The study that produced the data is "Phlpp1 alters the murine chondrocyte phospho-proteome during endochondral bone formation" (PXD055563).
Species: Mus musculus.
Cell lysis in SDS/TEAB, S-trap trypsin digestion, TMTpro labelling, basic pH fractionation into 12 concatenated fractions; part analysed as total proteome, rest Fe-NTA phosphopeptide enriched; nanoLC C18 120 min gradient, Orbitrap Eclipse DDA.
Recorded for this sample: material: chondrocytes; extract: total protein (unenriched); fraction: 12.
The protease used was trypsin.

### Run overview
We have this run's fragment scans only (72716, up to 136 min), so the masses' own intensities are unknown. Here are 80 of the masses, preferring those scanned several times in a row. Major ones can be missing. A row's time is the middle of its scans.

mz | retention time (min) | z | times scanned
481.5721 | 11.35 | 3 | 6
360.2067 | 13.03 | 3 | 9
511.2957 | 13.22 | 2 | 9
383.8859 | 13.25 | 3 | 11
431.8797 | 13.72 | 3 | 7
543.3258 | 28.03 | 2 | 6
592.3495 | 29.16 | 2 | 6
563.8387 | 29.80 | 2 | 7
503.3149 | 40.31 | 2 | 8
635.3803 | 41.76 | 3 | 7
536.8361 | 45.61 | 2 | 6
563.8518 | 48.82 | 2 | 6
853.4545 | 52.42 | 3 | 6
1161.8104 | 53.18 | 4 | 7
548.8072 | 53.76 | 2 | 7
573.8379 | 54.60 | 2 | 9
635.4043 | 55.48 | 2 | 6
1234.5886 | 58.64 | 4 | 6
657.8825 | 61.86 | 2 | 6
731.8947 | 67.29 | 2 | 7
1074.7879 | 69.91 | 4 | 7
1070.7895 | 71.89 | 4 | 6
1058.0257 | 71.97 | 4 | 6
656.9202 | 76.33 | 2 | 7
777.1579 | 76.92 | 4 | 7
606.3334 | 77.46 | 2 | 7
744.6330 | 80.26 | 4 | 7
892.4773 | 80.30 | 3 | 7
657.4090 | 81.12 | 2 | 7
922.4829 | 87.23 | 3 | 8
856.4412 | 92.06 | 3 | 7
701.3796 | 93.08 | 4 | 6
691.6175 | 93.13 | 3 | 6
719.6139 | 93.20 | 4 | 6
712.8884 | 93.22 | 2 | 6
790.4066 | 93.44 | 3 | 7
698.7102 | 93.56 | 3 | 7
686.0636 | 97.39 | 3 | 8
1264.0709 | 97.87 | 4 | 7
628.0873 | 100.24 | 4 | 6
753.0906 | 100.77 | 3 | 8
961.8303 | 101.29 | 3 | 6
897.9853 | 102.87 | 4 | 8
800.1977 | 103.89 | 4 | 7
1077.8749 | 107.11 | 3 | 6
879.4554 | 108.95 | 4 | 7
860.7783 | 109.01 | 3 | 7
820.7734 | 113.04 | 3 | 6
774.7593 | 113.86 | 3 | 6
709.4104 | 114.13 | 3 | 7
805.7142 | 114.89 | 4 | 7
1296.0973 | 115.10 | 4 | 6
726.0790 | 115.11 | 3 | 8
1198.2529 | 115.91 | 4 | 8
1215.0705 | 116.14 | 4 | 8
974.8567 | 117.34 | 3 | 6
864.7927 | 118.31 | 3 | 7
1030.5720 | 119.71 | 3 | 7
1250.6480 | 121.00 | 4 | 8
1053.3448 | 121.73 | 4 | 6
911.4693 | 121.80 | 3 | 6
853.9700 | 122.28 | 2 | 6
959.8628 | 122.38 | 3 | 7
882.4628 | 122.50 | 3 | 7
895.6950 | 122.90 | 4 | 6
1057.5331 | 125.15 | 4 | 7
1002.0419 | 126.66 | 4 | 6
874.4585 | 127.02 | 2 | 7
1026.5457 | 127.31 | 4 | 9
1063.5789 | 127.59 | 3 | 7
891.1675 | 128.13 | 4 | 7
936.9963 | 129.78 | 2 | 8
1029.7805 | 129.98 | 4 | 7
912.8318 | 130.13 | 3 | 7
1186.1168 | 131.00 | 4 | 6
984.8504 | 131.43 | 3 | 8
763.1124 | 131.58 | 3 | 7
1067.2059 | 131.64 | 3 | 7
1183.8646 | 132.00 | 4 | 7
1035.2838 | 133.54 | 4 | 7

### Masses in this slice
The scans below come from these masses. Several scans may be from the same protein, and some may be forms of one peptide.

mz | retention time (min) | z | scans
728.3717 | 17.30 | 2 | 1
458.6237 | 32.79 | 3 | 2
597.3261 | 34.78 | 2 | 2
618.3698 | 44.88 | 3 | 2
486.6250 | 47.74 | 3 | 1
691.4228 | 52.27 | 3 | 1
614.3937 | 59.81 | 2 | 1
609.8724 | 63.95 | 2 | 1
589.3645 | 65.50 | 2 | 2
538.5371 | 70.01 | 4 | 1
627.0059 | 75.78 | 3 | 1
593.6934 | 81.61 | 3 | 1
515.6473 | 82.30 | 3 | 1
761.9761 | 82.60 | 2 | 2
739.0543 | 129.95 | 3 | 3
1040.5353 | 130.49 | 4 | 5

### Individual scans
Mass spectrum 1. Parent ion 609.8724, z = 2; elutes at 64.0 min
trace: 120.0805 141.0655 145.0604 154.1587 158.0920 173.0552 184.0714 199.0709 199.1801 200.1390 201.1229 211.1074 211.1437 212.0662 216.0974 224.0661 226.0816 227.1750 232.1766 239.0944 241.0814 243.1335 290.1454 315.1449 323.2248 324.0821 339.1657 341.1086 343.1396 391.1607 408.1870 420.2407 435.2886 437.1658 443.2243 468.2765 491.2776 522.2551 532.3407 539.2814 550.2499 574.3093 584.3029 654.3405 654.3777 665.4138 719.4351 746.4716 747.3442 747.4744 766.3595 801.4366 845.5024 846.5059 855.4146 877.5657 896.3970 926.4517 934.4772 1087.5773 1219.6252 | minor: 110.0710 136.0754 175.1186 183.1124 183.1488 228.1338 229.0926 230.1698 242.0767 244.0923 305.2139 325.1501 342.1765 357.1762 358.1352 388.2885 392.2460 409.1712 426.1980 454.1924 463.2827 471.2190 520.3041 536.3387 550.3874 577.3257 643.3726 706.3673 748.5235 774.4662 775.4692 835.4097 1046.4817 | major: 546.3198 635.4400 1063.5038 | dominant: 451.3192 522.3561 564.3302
ID: LNNELLAK(+304.21) (prob. 0.99)
Protein: Alpha-1-antiproteinase (SERPINA1, P34955, Bos taurus), a common contaminant
Peaks accounted for:
200.1390  a2
211.1074  b2-NH3
228.1338  b2
305.2139  intact tag
325.1501  b3-NH3
339.1657  int(NEL-H2O)
342.1765  b3
357.1762  int(NEL)
358.1352  int(NNE)
443.2243  a4
451.3192  y1
454.1924  b4-NH3
471.2190  b4
522.3561  y2
584.3029  b5
635.4400  y3
748.5235  y4
877.5657  y5

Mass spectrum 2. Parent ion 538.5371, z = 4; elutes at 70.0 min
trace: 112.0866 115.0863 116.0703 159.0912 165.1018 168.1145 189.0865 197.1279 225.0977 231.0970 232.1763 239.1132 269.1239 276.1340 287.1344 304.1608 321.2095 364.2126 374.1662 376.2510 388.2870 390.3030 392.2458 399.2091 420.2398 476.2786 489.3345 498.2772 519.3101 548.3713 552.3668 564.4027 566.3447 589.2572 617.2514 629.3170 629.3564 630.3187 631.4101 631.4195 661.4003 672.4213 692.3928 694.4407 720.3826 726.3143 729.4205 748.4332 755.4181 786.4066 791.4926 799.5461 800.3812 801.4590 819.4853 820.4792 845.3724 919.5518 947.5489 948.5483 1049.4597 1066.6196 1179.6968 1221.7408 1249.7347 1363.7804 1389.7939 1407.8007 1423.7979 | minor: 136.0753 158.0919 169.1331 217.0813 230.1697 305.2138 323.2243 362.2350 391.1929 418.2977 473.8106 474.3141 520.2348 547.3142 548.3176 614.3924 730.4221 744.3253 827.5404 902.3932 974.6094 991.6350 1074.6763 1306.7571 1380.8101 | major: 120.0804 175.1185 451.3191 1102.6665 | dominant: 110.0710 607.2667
ID: (+304.21)-GLRPVFQFGTHSESER (prob. 0.99)
Protein: Lipid scramblase CLPTM1L (Clptm1l, Q8BXA5)
Peaks accounted for:
110.0710  imm(H)
112.0866  imm(R-NH3)
120.0804  imm(F)
158.0919  y1-NH3
169.1331  int(PV-CO)
175.1185  y1
189.0865  int(SE-CO)
197.1279  int(PV)
217.0813  int(SE)
225.0977  int(HS)
239.1132  int(TH)
276.1340  int(FQ)
287.1344  y2-NH3
304.1608  y2
305.2138  intact tag
362.2350  b1
374.1662  y3-NH3
391.1929  y3
520.2348  y4
607.2667  y5
614.3924  b3-NH3
631.4195  b3
726.3143  y6-H2O
744.3253  y6
799.5461  a5
827.5404  b5
845.3724  y7
902.3932  y8
974.6094  b6
1049.4597  y9
1074.6763  a7
1102.6665  b7
1221.7408  a8
1249.7347  b8
1306.7571  b9
1389.7939  b10-H2O
1407.8007  b10

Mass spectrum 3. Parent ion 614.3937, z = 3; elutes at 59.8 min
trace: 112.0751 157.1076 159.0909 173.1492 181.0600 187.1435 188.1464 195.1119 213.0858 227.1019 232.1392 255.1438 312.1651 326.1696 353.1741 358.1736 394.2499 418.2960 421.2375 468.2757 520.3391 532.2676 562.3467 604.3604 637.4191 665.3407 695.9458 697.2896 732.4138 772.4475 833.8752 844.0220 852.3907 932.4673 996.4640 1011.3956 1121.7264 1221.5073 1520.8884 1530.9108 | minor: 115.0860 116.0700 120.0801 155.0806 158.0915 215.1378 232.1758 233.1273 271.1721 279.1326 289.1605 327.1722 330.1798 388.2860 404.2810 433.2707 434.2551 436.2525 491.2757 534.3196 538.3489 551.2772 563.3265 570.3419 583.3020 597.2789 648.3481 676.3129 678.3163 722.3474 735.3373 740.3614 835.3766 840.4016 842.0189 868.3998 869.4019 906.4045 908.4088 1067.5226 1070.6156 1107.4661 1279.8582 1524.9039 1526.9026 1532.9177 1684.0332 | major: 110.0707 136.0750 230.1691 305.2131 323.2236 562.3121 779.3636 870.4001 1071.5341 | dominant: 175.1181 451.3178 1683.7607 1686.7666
ID: (+304.21)-EQPLK(+304.21)VSK(+304.21) (prob. 0.85) or something else (prob. 0.15)
Protein: Alpha-1-antiproteinase (SERPINA1, P34955, Bos taurus), a common contaminant
Peaks accounted for:
305.2131  intact tag
434.2551  b1
451.3178  y1
520.3391  y2-H2O
534.3196  a2
538.3489  y2
562.3121  b2
637.4191  y3
695.9458  y7-NH3^2
772.4475  b4
1279.8582  y6

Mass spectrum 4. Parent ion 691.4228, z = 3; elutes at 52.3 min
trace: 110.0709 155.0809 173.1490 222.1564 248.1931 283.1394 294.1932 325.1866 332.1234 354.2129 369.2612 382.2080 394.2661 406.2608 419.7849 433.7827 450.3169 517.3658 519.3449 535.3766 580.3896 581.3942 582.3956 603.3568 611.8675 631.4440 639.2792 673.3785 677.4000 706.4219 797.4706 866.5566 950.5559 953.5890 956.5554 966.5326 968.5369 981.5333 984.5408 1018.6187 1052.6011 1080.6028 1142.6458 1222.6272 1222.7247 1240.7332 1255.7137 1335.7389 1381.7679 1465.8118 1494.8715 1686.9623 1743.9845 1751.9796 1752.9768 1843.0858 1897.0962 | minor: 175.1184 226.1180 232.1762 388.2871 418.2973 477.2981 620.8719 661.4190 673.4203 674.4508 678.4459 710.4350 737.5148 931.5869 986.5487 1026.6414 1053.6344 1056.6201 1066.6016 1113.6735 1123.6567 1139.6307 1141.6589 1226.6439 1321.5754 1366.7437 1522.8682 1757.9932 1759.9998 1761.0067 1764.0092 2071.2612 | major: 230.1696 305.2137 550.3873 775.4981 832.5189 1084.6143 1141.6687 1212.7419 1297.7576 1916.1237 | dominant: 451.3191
ID: (+304.21)-K(+304.21)ESTSVGPQVK(+304.21) (prob. 0.99)
Protein: Zinc finger CCCH domain-containing protein 18 (Zc3h18, Q0P678)
Peaks accounted for:
283.1394  int(GPQ)
305.2137  intact tag
325.1866  int(PQV)
369.2612  b1^2
382.2080  int(VGPQ)
433.7827  b2^2
451.3191  y1
477.2981  b3^2
550.3873  y2
611.8675  b6-H2O^2
620.8719  b6^2
661.4190  y3-NH3
678.4459  y3
737.5148  b1
775.4981  y4
832.5189  y5
866.5566  b2
931.5869  y6
953.5890  b3
1018.6187  y7
1113.6735  a5
1123.6567  b5-H2O
1141.6687  b5
1212.7419  a6
1222.7247  b6-H2O
1240.7332  b6
1297.7576  b7
1335.7389  y10
1494.8715  a9
1522.8682  b9

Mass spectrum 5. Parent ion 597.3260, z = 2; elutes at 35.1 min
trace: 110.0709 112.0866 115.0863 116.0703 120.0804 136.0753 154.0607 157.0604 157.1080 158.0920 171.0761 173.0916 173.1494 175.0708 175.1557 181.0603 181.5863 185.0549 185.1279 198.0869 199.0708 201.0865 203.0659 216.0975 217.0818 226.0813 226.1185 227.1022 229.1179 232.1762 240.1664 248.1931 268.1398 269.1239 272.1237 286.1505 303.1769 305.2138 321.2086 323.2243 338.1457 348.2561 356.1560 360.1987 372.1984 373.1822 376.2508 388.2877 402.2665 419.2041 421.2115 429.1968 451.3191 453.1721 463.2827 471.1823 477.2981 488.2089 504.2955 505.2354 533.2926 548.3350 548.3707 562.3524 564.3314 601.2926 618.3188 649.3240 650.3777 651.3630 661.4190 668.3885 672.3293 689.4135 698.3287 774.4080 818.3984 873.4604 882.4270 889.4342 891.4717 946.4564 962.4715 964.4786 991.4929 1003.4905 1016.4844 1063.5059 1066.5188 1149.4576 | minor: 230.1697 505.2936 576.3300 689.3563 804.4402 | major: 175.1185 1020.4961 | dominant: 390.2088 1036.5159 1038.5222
ID: (+304.21)-AEAIDSQR (prob. 0.99)
Protein: Coiled-coil domain-containing protein 8 homolog (Ccdc8, D3YZV8)
Peaks accounted for:
112.0866  imm(R-NH3)
157.1080  y1-H2O
158.0920  y1-NH3
173.0916  int(EA-CO)
175.0708  int(DS-CO)
175.1185  y1
185.0549  int(DS-H2O)
185.1279  int(AI)
198.0869  int(SQ-H2O)
201.0865  int(EA)
203.0659  int(DS)
216.0975  int(SQ)
229.1179  int(ID)
286.1505  y2-NH3
303.1769  y2
305.2138  intact tag
348.2561  a1
372.1984  y3-H2O
373.1822  y3-NH3
376.2508  b1
390.2088  y3
429.1968  int(EAID)
477.2981  a2
488.2089  y4-NH3
505.2354  y4
505.2936  b2
548.3350  a3
576.3300  b3
601.2926  y5-NH3
618.3188  y5
661.4190  a4
672.3293  y6-NH3
689.3563  y6
689.4135  b4
804.4402  b5
818.3984  y7
873.4604  b6-H2O
891.4717  b6

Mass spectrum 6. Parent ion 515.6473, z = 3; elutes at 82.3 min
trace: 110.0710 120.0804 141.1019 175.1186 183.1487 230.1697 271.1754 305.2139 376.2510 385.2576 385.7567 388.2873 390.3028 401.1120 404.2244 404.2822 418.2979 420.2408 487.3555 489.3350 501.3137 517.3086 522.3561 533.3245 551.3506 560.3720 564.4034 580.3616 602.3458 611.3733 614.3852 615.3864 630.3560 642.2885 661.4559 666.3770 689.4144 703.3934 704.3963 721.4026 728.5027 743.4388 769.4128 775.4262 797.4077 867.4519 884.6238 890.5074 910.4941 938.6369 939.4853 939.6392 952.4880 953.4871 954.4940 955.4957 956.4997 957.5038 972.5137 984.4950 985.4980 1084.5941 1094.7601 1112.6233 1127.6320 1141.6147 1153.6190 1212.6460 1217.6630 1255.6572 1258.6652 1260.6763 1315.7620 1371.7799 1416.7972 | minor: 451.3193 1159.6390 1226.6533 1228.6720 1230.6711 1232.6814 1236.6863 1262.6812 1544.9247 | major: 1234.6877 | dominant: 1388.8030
ID: (+304.21)-LNNELLAK(+304.21), carrying a sodium ion in place of a proton (+21.982 Da) at an undetermined site (prob. 0.40) or something else (prob. 0.60)
Protein: Alpha-1-antiproteinase (SERPINA1, P34955, Bos taurus), a common contaminant, if the peptide is right
Peaks accounted for:
305.2139  intact tag
390.3028  a1
418.2979  b1
451.3193  y1
522.3561  y2
769.4128  a4
797.4077  b4
910.4941  b5
1127.6320  y7
1544.9247  p

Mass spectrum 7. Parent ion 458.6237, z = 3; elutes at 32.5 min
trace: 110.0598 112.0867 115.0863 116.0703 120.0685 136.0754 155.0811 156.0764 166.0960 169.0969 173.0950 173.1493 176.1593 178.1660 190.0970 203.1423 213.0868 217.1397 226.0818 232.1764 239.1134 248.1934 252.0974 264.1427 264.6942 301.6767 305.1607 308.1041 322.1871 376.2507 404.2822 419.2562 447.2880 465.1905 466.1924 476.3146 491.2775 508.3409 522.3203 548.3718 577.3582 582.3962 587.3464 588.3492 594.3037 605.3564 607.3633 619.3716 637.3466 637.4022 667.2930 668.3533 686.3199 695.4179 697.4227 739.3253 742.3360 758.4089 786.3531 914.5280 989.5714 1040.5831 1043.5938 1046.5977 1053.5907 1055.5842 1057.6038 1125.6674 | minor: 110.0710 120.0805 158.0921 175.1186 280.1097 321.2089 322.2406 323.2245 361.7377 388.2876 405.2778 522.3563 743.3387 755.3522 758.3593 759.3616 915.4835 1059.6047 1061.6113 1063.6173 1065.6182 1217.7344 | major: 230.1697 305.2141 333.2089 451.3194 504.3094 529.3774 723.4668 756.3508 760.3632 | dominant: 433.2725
ID: none found

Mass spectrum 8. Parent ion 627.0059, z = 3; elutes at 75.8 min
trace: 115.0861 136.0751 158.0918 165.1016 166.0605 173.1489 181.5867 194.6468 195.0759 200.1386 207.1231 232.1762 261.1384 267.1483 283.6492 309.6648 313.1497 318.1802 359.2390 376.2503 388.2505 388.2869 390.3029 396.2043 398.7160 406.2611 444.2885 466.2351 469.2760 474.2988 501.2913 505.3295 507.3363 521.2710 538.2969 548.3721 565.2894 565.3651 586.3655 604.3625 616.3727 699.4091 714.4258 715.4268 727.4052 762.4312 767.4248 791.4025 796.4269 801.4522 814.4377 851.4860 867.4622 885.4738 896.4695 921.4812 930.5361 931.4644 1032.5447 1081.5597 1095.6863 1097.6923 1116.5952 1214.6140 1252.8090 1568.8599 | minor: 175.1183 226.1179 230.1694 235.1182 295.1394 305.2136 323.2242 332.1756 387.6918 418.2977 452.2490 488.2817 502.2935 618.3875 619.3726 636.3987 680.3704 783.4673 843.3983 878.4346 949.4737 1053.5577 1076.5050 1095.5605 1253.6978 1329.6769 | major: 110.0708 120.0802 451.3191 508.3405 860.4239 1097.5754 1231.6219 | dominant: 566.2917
ID: (+304.21)-M(+15.99)NPQSAFFQGK(+304.21) (prob. 0.99)
Protein: Sterol carrier protein 2 (Scp2, P32020)
Peaks accounted for:
120.0802  imm(F)
295.1394  int(PQS-H2O)
305.2136  intact tag
313.1497  int(PQS)
451.3191  y1
452.2490  b1
501.2913  y6^2
502.2935  b2-CH4SO
508.3405  y2
538.2969  a2
566.2917  b2
618.3875  y3-H2O
619.3726  y3-NH3
636.3987  y3
727.4052  b4-CH4SO
783.4673  y4
791.4025  b4
814.4377  b5-CH4SO
860.4239  b5-H2O
878.4346  b5
885.4738  b6-CH4SO
921.4812  a6
930.5361  y5
931.4644  b6-H2O
949.4737  b6
1032.5447  b7-CH4SO
Another precursor seems to contribute: (+304.21)-TVFDEAIR, 2+, precursor 627.85. Ions: y1 175.1183, y3 359.2390, y4 488.2817, b2 505.3295, b4 767.4248, b5 896.4695

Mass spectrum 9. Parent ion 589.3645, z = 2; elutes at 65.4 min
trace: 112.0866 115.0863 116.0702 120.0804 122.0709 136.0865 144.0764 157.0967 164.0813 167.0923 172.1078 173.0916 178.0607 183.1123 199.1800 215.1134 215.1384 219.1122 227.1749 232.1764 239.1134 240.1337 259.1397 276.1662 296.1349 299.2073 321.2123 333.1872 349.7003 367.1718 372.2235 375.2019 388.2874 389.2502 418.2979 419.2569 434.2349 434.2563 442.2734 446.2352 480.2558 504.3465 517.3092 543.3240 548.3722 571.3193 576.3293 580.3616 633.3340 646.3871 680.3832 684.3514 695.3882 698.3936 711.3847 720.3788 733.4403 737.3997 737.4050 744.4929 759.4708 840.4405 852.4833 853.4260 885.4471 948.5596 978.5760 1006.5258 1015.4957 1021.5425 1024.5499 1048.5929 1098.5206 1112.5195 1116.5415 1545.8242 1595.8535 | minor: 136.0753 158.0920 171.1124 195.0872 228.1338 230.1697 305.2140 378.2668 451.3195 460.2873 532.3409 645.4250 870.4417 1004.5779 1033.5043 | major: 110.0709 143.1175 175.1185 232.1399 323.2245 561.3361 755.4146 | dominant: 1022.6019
ID: (+304.21)-NLLVTTGR (prob. 0.90)
Protein: Exportin-2 (Cse1l, Q9ERK4)
Peaks accounted for:
112.0866  imm(R-NH3)
158.0920  y1-NH3
175.1185  y1
215.1134  y2-NH3
232.1399  y2
305.2140  intact tag
333.1872  y3
419.2569  b1
434.2349  y4
504.3465  a2
532.3409  b2
580.3616  p-H2O^2
645.4250  b3
646.3871  y6
744.4929  b4
759.4708  y7

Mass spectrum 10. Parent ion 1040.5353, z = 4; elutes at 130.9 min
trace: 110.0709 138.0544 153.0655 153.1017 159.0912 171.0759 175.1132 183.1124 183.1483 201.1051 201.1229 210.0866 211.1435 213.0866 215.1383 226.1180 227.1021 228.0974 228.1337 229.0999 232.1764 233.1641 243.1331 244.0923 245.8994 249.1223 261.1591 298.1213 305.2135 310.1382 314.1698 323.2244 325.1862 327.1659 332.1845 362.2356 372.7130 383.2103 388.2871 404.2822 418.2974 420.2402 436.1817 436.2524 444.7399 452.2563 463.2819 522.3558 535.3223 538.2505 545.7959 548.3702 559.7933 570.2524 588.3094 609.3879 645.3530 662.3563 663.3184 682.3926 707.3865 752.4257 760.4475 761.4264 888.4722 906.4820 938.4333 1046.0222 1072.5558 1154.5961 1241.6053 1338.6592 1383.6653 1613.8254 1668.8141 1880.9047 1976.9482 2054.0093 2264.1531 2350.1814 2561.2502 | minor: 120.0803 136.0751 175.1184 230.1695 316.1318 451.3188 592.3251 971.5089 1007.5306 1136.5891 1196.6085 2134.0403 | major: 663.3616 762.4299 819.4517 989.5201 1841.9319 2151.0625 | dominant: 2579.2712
ID: (+304.21)-GTEAVGSTFLEAIPMSLPPDVEFNRPFLC(+57.02)ILYDR (prob. 0.99)
Protein: Alpha-1-antiproteinase (SERPINA1, P34955, Bos taurus), a common contaminant
Peaks accounted for:
120.0803  imm(F)
136.0751  imm(Y)
175.1184  y1
183.1124  int(SL-H2O)
183.1483  int(IP-CO)
201.1051  int(PM-CO)
201.1229  int(SL)
211.1435  int(IP)
213.0866  int(PD)
215.1383  int(LE-CO)
228.1337  int(AVG)
229.0999  int(PM)
233.1641  int(FL-CO)
243.1331  int(LE)
249.1223  int(TF)
261.1591  int(FL)
298.1213  int(PMS-H2O)
305.2135  intact tag
310.1382  int(PPD)
314.1698  int(LEA)
316.1318  int(PMS)
362.2356  b1
436.1817  y3-NH3
463.2819  b2
538.2505  int(PPDVE)
592.3251  b3
645.3530  b4-H2O
663.3616  b4
762.4299  b5
819.4517  b6
888.4722  b7-H2O
906.4820  b7
989.5201  b8-H2O
1007.5306  b8
1136.5891  b9-H2O
1154.5961  b9
1196.6085  y9
1241.6053  y20^2
1613.8254  y12
1841.9319  y14
2054.0093  y16
2134.0403  y17-NH3
2151.0625  y17
2264.1531  y18
2561.2502  y21-H2O
2579.2712  y21

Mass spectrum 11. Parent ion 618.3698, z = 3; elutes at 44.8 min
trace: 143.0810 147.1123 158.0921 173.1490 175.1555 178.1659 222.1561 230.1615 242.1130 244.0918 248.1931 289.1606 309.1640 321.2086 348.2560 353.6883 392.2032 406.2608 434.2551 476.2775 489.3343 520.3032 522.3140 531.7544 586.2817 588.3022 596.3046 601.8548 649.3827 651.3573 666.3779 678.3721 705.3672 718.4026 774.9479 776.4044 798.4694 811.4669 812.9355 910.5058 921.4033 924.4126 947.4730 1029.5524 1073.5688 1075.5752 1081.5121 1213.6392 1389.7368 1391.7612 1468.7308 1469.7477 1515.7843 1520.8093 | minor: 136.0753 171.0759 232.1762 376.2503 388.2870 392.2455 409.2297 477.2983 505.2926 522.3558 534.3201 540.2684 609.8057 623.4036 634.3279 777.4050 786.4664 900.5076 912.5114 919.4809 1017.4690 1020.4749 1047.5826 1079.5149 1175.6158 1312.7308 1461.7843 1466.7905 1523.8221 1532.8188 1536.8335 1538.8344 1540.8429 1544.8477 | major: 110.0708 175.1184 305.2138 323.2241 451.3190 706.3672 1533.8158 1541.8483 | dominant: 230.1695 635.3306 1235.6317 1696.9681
ID: (+304.21)-SK(+304.21)ENYTAK(+304.21) (prob. 0.90)
Protein: F-BAR domain only protein 2 (Fcho2, Q3UQN2)
Peaks accounted for:
136.0753  imm(Y)
305.2138  intact tag
392.2455  b1
451.3190  y1
477.2983  b3^2
522.3558  y2
534.3201  b4^2
623.4036  y3
666.3779  b6^2
786.4664  y4
900.5076  y5
1029.5524  y6

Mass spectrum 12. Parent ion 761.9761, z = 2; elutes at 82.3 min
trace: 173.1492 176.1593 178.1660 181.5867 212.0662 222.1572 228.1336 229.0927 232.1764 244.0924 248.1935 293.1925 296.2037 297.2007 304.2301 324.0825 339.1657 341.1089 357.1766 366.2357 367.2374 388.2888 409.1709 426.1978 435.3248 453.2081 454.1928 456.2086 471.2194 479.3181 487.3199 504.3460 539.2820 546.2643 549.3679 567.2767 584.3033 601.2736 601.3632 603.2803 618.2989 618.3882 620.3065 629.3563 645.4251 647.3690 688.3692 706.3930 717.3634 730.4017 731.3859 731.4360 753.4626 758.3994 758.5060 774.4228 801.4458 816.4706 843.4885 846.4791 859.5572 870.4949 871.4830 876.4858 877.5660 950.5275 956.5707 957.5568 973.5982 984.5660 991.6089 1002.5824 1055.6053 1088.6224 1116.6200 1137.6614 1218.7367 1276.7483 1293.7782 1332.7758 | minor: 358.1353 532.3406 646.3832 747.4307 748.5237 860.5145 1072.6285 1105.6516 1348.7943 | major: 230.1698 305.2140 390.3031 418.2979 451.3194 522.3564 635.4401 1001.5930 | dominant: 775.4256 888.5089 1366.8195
Relative to scan 1, the neutral mass is about 304.21 Da heavier. The peaks in common include that scan's y1, y2, y3, y4 and y5. Moved by the same mass: that scan's b2 to 532.3406, b3 to 646.3832, b4 to 775.4256, b5 to 888.5089.
ID: (+304.21)-LNNELLAK(+304.21) (prob. 0.99)
Protein: Alpha-1-antiproteinase (SERPINA1, P34955, Bos taurus), a common contaminant
Peaks accounted for:
229.0927  int(NN)
244.0924  int(NE)
305.2140  intact tag
339.1657  int(NEL-H2O)
357.1766  int(NEL)
358.1353  int(NNE)
390.3031  a1
418.2979  b1
451.3194  y1
471.2194  int(NNEL)
504.3460  a2
522.3564  y2
532.3406  b2
618.3882  a3
629.3563  b3-NH3
635.4401  y3
646.3832  b3
747.4307  a4
748.5237  y4
753.4626  p-NH3^2
758.3994  b4-NH3
775.4256  b4
859.5572  y5-H2O
860.5145  a5
870.4949  b5-H2O
871.4830  b5-NH3
877.5660  y5
888.5089  b5
973.5982  y6-H2O
984.5660  b6-NH3
991.6089  y6
1001.5930  b6
1055.6053  b7-NH3
1072.6285  b7
1088.6224  y7-NH3
1105.6516  y7

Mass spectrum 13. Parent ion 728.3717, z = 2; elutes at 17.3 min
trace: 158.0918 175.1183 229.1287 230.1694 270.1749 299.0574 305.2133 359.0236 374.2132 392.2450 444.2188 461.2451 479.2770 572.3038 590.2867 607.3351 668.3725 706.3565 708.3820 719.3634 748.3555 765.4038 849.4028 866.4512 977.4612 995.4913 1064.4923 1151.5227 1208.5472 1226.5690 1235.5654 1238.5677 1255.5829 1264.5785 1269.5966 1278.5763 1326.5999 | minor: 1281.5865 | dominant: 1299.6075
ID: (+304.21)-SSQTGTESGAAR (prob. 0.99)
Protein: Activating molecule in BECN1-regulated autophagy protein 1 (Ambra1, A2AH22)
Peaks accounted for:
158.0918  y1-NH3
175.1183  y1
229.1287  y2-NH3
305.2133  intact tag
374.2132  y4
392.2450  b1
444.2188  y5-NH3
461.2451  y5
479.2770  b2
590.2867  y6
607.3351  b3
708.3820  b4
719.3634  p-H2O^2
748.3555  y8
765.4038  b5
849.4028  y9
866.4512  b6
977.4612  y10
995.4913  b7
1064.4923  y11

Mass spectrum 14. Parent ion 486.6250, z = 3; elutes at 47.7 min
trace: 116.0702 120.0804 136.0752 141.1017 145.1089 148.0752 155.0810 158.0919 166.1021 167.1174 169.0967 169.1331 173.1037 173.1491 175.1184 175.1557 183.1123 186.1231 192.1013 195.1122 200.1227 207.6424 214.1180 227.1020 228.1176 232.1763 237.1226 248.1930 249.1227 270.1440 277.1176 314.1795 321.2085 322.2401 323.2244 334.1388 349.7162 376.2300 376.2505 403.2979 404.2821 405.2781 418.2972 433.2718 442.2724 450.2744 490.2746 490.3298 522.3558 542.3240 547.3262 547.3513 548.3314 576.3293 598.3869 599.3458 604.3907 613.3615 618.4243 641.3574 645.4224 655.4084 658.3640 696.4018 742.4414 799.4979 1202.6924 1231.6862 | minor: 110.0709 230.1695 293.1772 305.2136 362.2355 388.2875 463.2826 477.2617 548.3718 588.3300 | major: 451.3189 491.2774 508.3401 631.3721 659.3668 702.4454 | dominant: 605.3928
ID: (+304.21)-GEPAPPPGK(+304.21) (prob. 0.99)
Protein: Zinc finger CCCH domain-containing protein 18 (Zc3h18, Q0P678)
Peaks accounted for:
141.1017  int(PA-CO)
155.0810  int(PG)
167.1174  int(PP-CO)
169.0967  int(PA)
195.1122  int(PP)
227.1020  int(EP)
305.2136  intact tag
362.2355  b1
451.3189  y1
463.2826  a2
490.3298  y2-H2O
491.2774  b2
508.3401  y2
588.3300  b3
605.3928  y3
631.3721  a4
641.3574  b4-H2O
659.3668  b4
702.4454  y4
799.4979  y5

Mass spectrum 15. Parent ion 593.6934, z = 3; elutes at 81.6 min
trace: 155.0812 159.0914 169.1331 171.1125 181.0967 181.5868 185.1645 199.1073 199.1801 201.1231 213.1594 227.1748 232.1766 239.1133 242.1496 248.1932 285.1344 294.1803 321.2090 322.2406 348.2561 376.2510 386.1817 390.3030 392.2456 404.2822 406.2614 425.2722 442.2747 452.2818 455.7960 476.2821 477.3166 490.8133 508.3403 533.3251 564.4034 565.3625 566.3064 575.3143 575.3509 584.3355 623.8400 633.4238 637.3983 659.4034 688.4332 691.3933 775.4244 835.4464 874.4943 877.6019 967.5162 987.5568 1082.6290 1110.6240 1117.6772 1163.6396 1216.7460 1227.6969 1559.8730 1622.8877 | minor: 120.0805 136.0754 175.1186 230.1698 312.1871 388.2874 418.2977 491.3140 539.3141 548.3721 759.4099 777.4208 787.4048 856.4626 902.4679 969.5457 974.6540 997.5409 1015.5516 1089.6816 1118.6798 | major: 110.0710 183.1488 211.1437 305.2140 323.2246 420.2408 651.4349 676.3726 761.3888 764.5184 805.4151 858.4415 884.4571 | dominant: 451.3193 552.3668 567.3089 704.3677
ID: (+304.21)-DFHTPIIVTK(+304.21) (prob. 0.99)
Protein: PDZ and LIM domain protein 2 (Pdlim2, Q8R1G6)
Peaks accounted for:
110.0710  imm(H)
120.0805  imm(F)
171.1125  int(TP-CO)
181.0967  int(TP-H2O)
183.1488  int(PI-CO)
185.1645  int(IV-CO)
199.1073  int(TP)
199.1801  int(II-CO)
201.1231  int(VT)
211.1437  int(PI)
213.1594  int(IV)
227.1748  int(II)
239.1133  int(HT)
285.1344  int(FH)
305.2140  intact tag
386.1817  int(FHT)
392.2456  a1
420.2408  b1
425.2722  int(TPII)
451.3193  y1
539.3141  a2
552.3668  y2
567.3089  b2
633.4238  y3-H2O
651.4349  y3
676.3726  a3
704.3677  b3
764.5184  y4
777.4208  a4
787.4048  b4-H2O
805.4151  b4
877.6019  y5
884.4571  b5-H2O
902.4679  b5
974.6540  y6
987.5568  a6
997.5409  b6-H2O
1015.5516  b6
1110.6240  b7-H2O
1227.6969  b8
Another precursor seems to contribute: (+304.21)-TLGDSGAGELVLSTR, 3+, precursor 594.00. Ions: y1 175.1186, y4 476.2821, y5 575.3509, y6 688.4332, b4 691.3933, b6 835.4464, y8 874.4943

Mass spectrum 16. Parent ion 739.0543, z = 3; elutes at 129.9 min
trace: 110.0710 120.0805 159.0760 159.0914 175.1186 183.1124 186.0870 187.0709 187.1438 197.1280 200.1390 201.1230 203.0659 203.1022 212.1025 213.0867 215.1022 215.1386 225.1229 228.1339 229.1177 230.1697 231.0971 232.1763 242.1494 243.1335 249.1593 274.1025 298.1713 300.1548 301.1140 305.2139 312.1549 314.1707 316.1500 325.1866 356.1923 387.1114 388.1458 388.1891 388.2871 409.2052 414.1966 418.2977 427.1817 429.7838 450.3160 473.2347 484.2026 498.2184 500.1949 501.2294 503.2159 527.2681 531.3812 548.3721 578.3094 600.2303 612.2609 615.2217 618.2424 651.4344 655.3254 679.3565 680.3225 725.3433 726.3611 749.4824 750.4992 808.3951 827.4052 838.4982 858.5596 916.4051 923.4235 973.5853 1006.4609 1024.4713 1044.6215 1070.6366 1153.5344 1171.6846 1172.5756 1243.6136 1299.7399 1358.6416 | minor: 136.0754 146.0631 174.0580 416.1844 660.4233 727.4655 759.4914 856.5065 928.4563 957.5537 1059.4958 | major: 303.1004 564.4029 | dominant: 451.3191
ID: (+42.01)-MELSDANLQTLTEYLK(+304.21) (prob. 0.99)
Protein: Exportin-2 (Cse1l, Q9ERK4)
Peaks accounted for:
136.0754  imm(Y)
146.0631  a1
159.0760  int(DA-CO)
174.0580  b1
183.1124  int(LS-H2O)
186.0870  int(AN)
187.0709  int(DA)
187.1438  int(TL-CO)
197.1280  int(TL-H2O)
200.1390  int(NL-CO)
201.1230  int(LS)
203.0659  int(SD)
203.1022  int(TE-CO)
213.0867  int(TE-H2O)
215.1386  int(TL)
225.1229  int(EL-H2O)
228.1339  int(NL)
231.0971  int(TE)
242.1494  int(LQ)
243.1335  int(EL)
274.1025  int(SDA)
301.1140  int(DAN)
303.1004  b2
305.2139  intact tag
316.1500  int(LSD)
356.1923  int(NLQ)
388.1458  int(SDAN)
388.1891  a3
414.1966  int(DANL)
416.1844  b3
451.3191  y1
503.2159  b4
564.4029  y2
600.2303  b5-H2O
618.2424  b5
727.4655  y3
838.4982  y4-H2O
856.5065  y4
916.4051  b8
957.5537  y5
1070.6366  y6
1171.6846  y7
1299.7399  y8

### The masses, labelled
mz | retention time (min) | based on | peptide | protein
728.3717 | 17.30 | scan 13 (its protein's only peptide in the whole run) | (+304.21)-SSQTGTESGAAR | Ambra1 (rests on one peptide)
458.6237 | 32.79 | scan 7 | no label | -
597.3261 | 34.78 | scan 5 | (+304.21)-AEAIDSQR | Ccdc8
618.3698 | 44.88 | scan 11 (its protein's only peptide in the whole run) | (+304.21)-SK(+304.21)ENYTAK(+304.21) | Fcho2 (rests on one peptide)
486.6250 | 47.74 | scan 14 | (+304.21)-GEPAPPPGK(+304.21) | Zc3h18
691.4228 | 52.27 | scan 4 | (+304.21)-K(+304.21)ESTSVGPQVK(+304.21) | Zc3h18
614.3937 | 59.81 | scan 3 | (+304.21)-EQPLK(+304.21)VSK(+304.21) | SERPINA1 of Bos taurus, a contaminant
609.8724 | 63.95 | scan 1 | LNNELLAK(+304.21) | SERPINA1 of Bos taurus, a contaminant
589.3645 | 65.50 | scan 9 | (+304.21)-NLLVTTGR | Cse1l
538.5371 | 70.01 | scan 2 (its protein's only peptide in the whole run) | (+304.21)-GLRPVFQFGTHSESER | Clptm1l (rests on one peptide)
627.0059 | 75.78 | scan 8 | (+304.21)-M(+15.99)NPQSAFFQGK(+304.21) | Scp2
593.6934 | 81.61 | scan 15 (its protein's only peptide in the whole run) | (+304.21)-DFHTPIIVTK(+304.21) | Pdlim2 (rests on one peptide)
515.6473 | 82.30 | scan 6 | (+304.21)-LNNELLAK(+304.21), carrying a sodium ion in place of a proton (+21.982 Da) at an undetermined site (only a guess) | SERPINA1 of Bos taurus, a contaminant, if the peptide is right
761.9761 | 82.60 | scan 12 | (+304.21)-LNNELLAK(+304.21) | SERPINA1 of Bos taurus, a contaminant
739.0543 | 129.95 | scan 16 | (+42.01)-MELSDANLQTLTEYLK(+304.21) | Cse1l
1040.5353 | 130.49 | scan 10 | (+304.21)-GTEAVGSTFLEAIPMSLPPDVEFNRPFLC(+57.02)ILYDR | SERPINA1 of Bos taurus, a contaminant

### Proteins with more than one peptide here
- Scans 1, 3, 10 and 12: 3 peptides of Alpha-1-antiproteinase (SERPINA1, P34955, Bos taurus), a common contaminant. These scans cover residues 289-296, 346-353 and 366-399 of its 416 residues. Scan 6 may belong here too.
- Scans 4 and 14: 2 peptides of Zinc finger CCCH domain-containing protein 18 (Zc3h18, Q0P678). These scans cover residues 496-506 and 619-627 of its 948 residues.
- Scans 9 and 16: 2 peptides of Exportin-2 (Cse1l, Q9ERK4). These scans cover residues 1-16 and 299-306 of its 971 residues.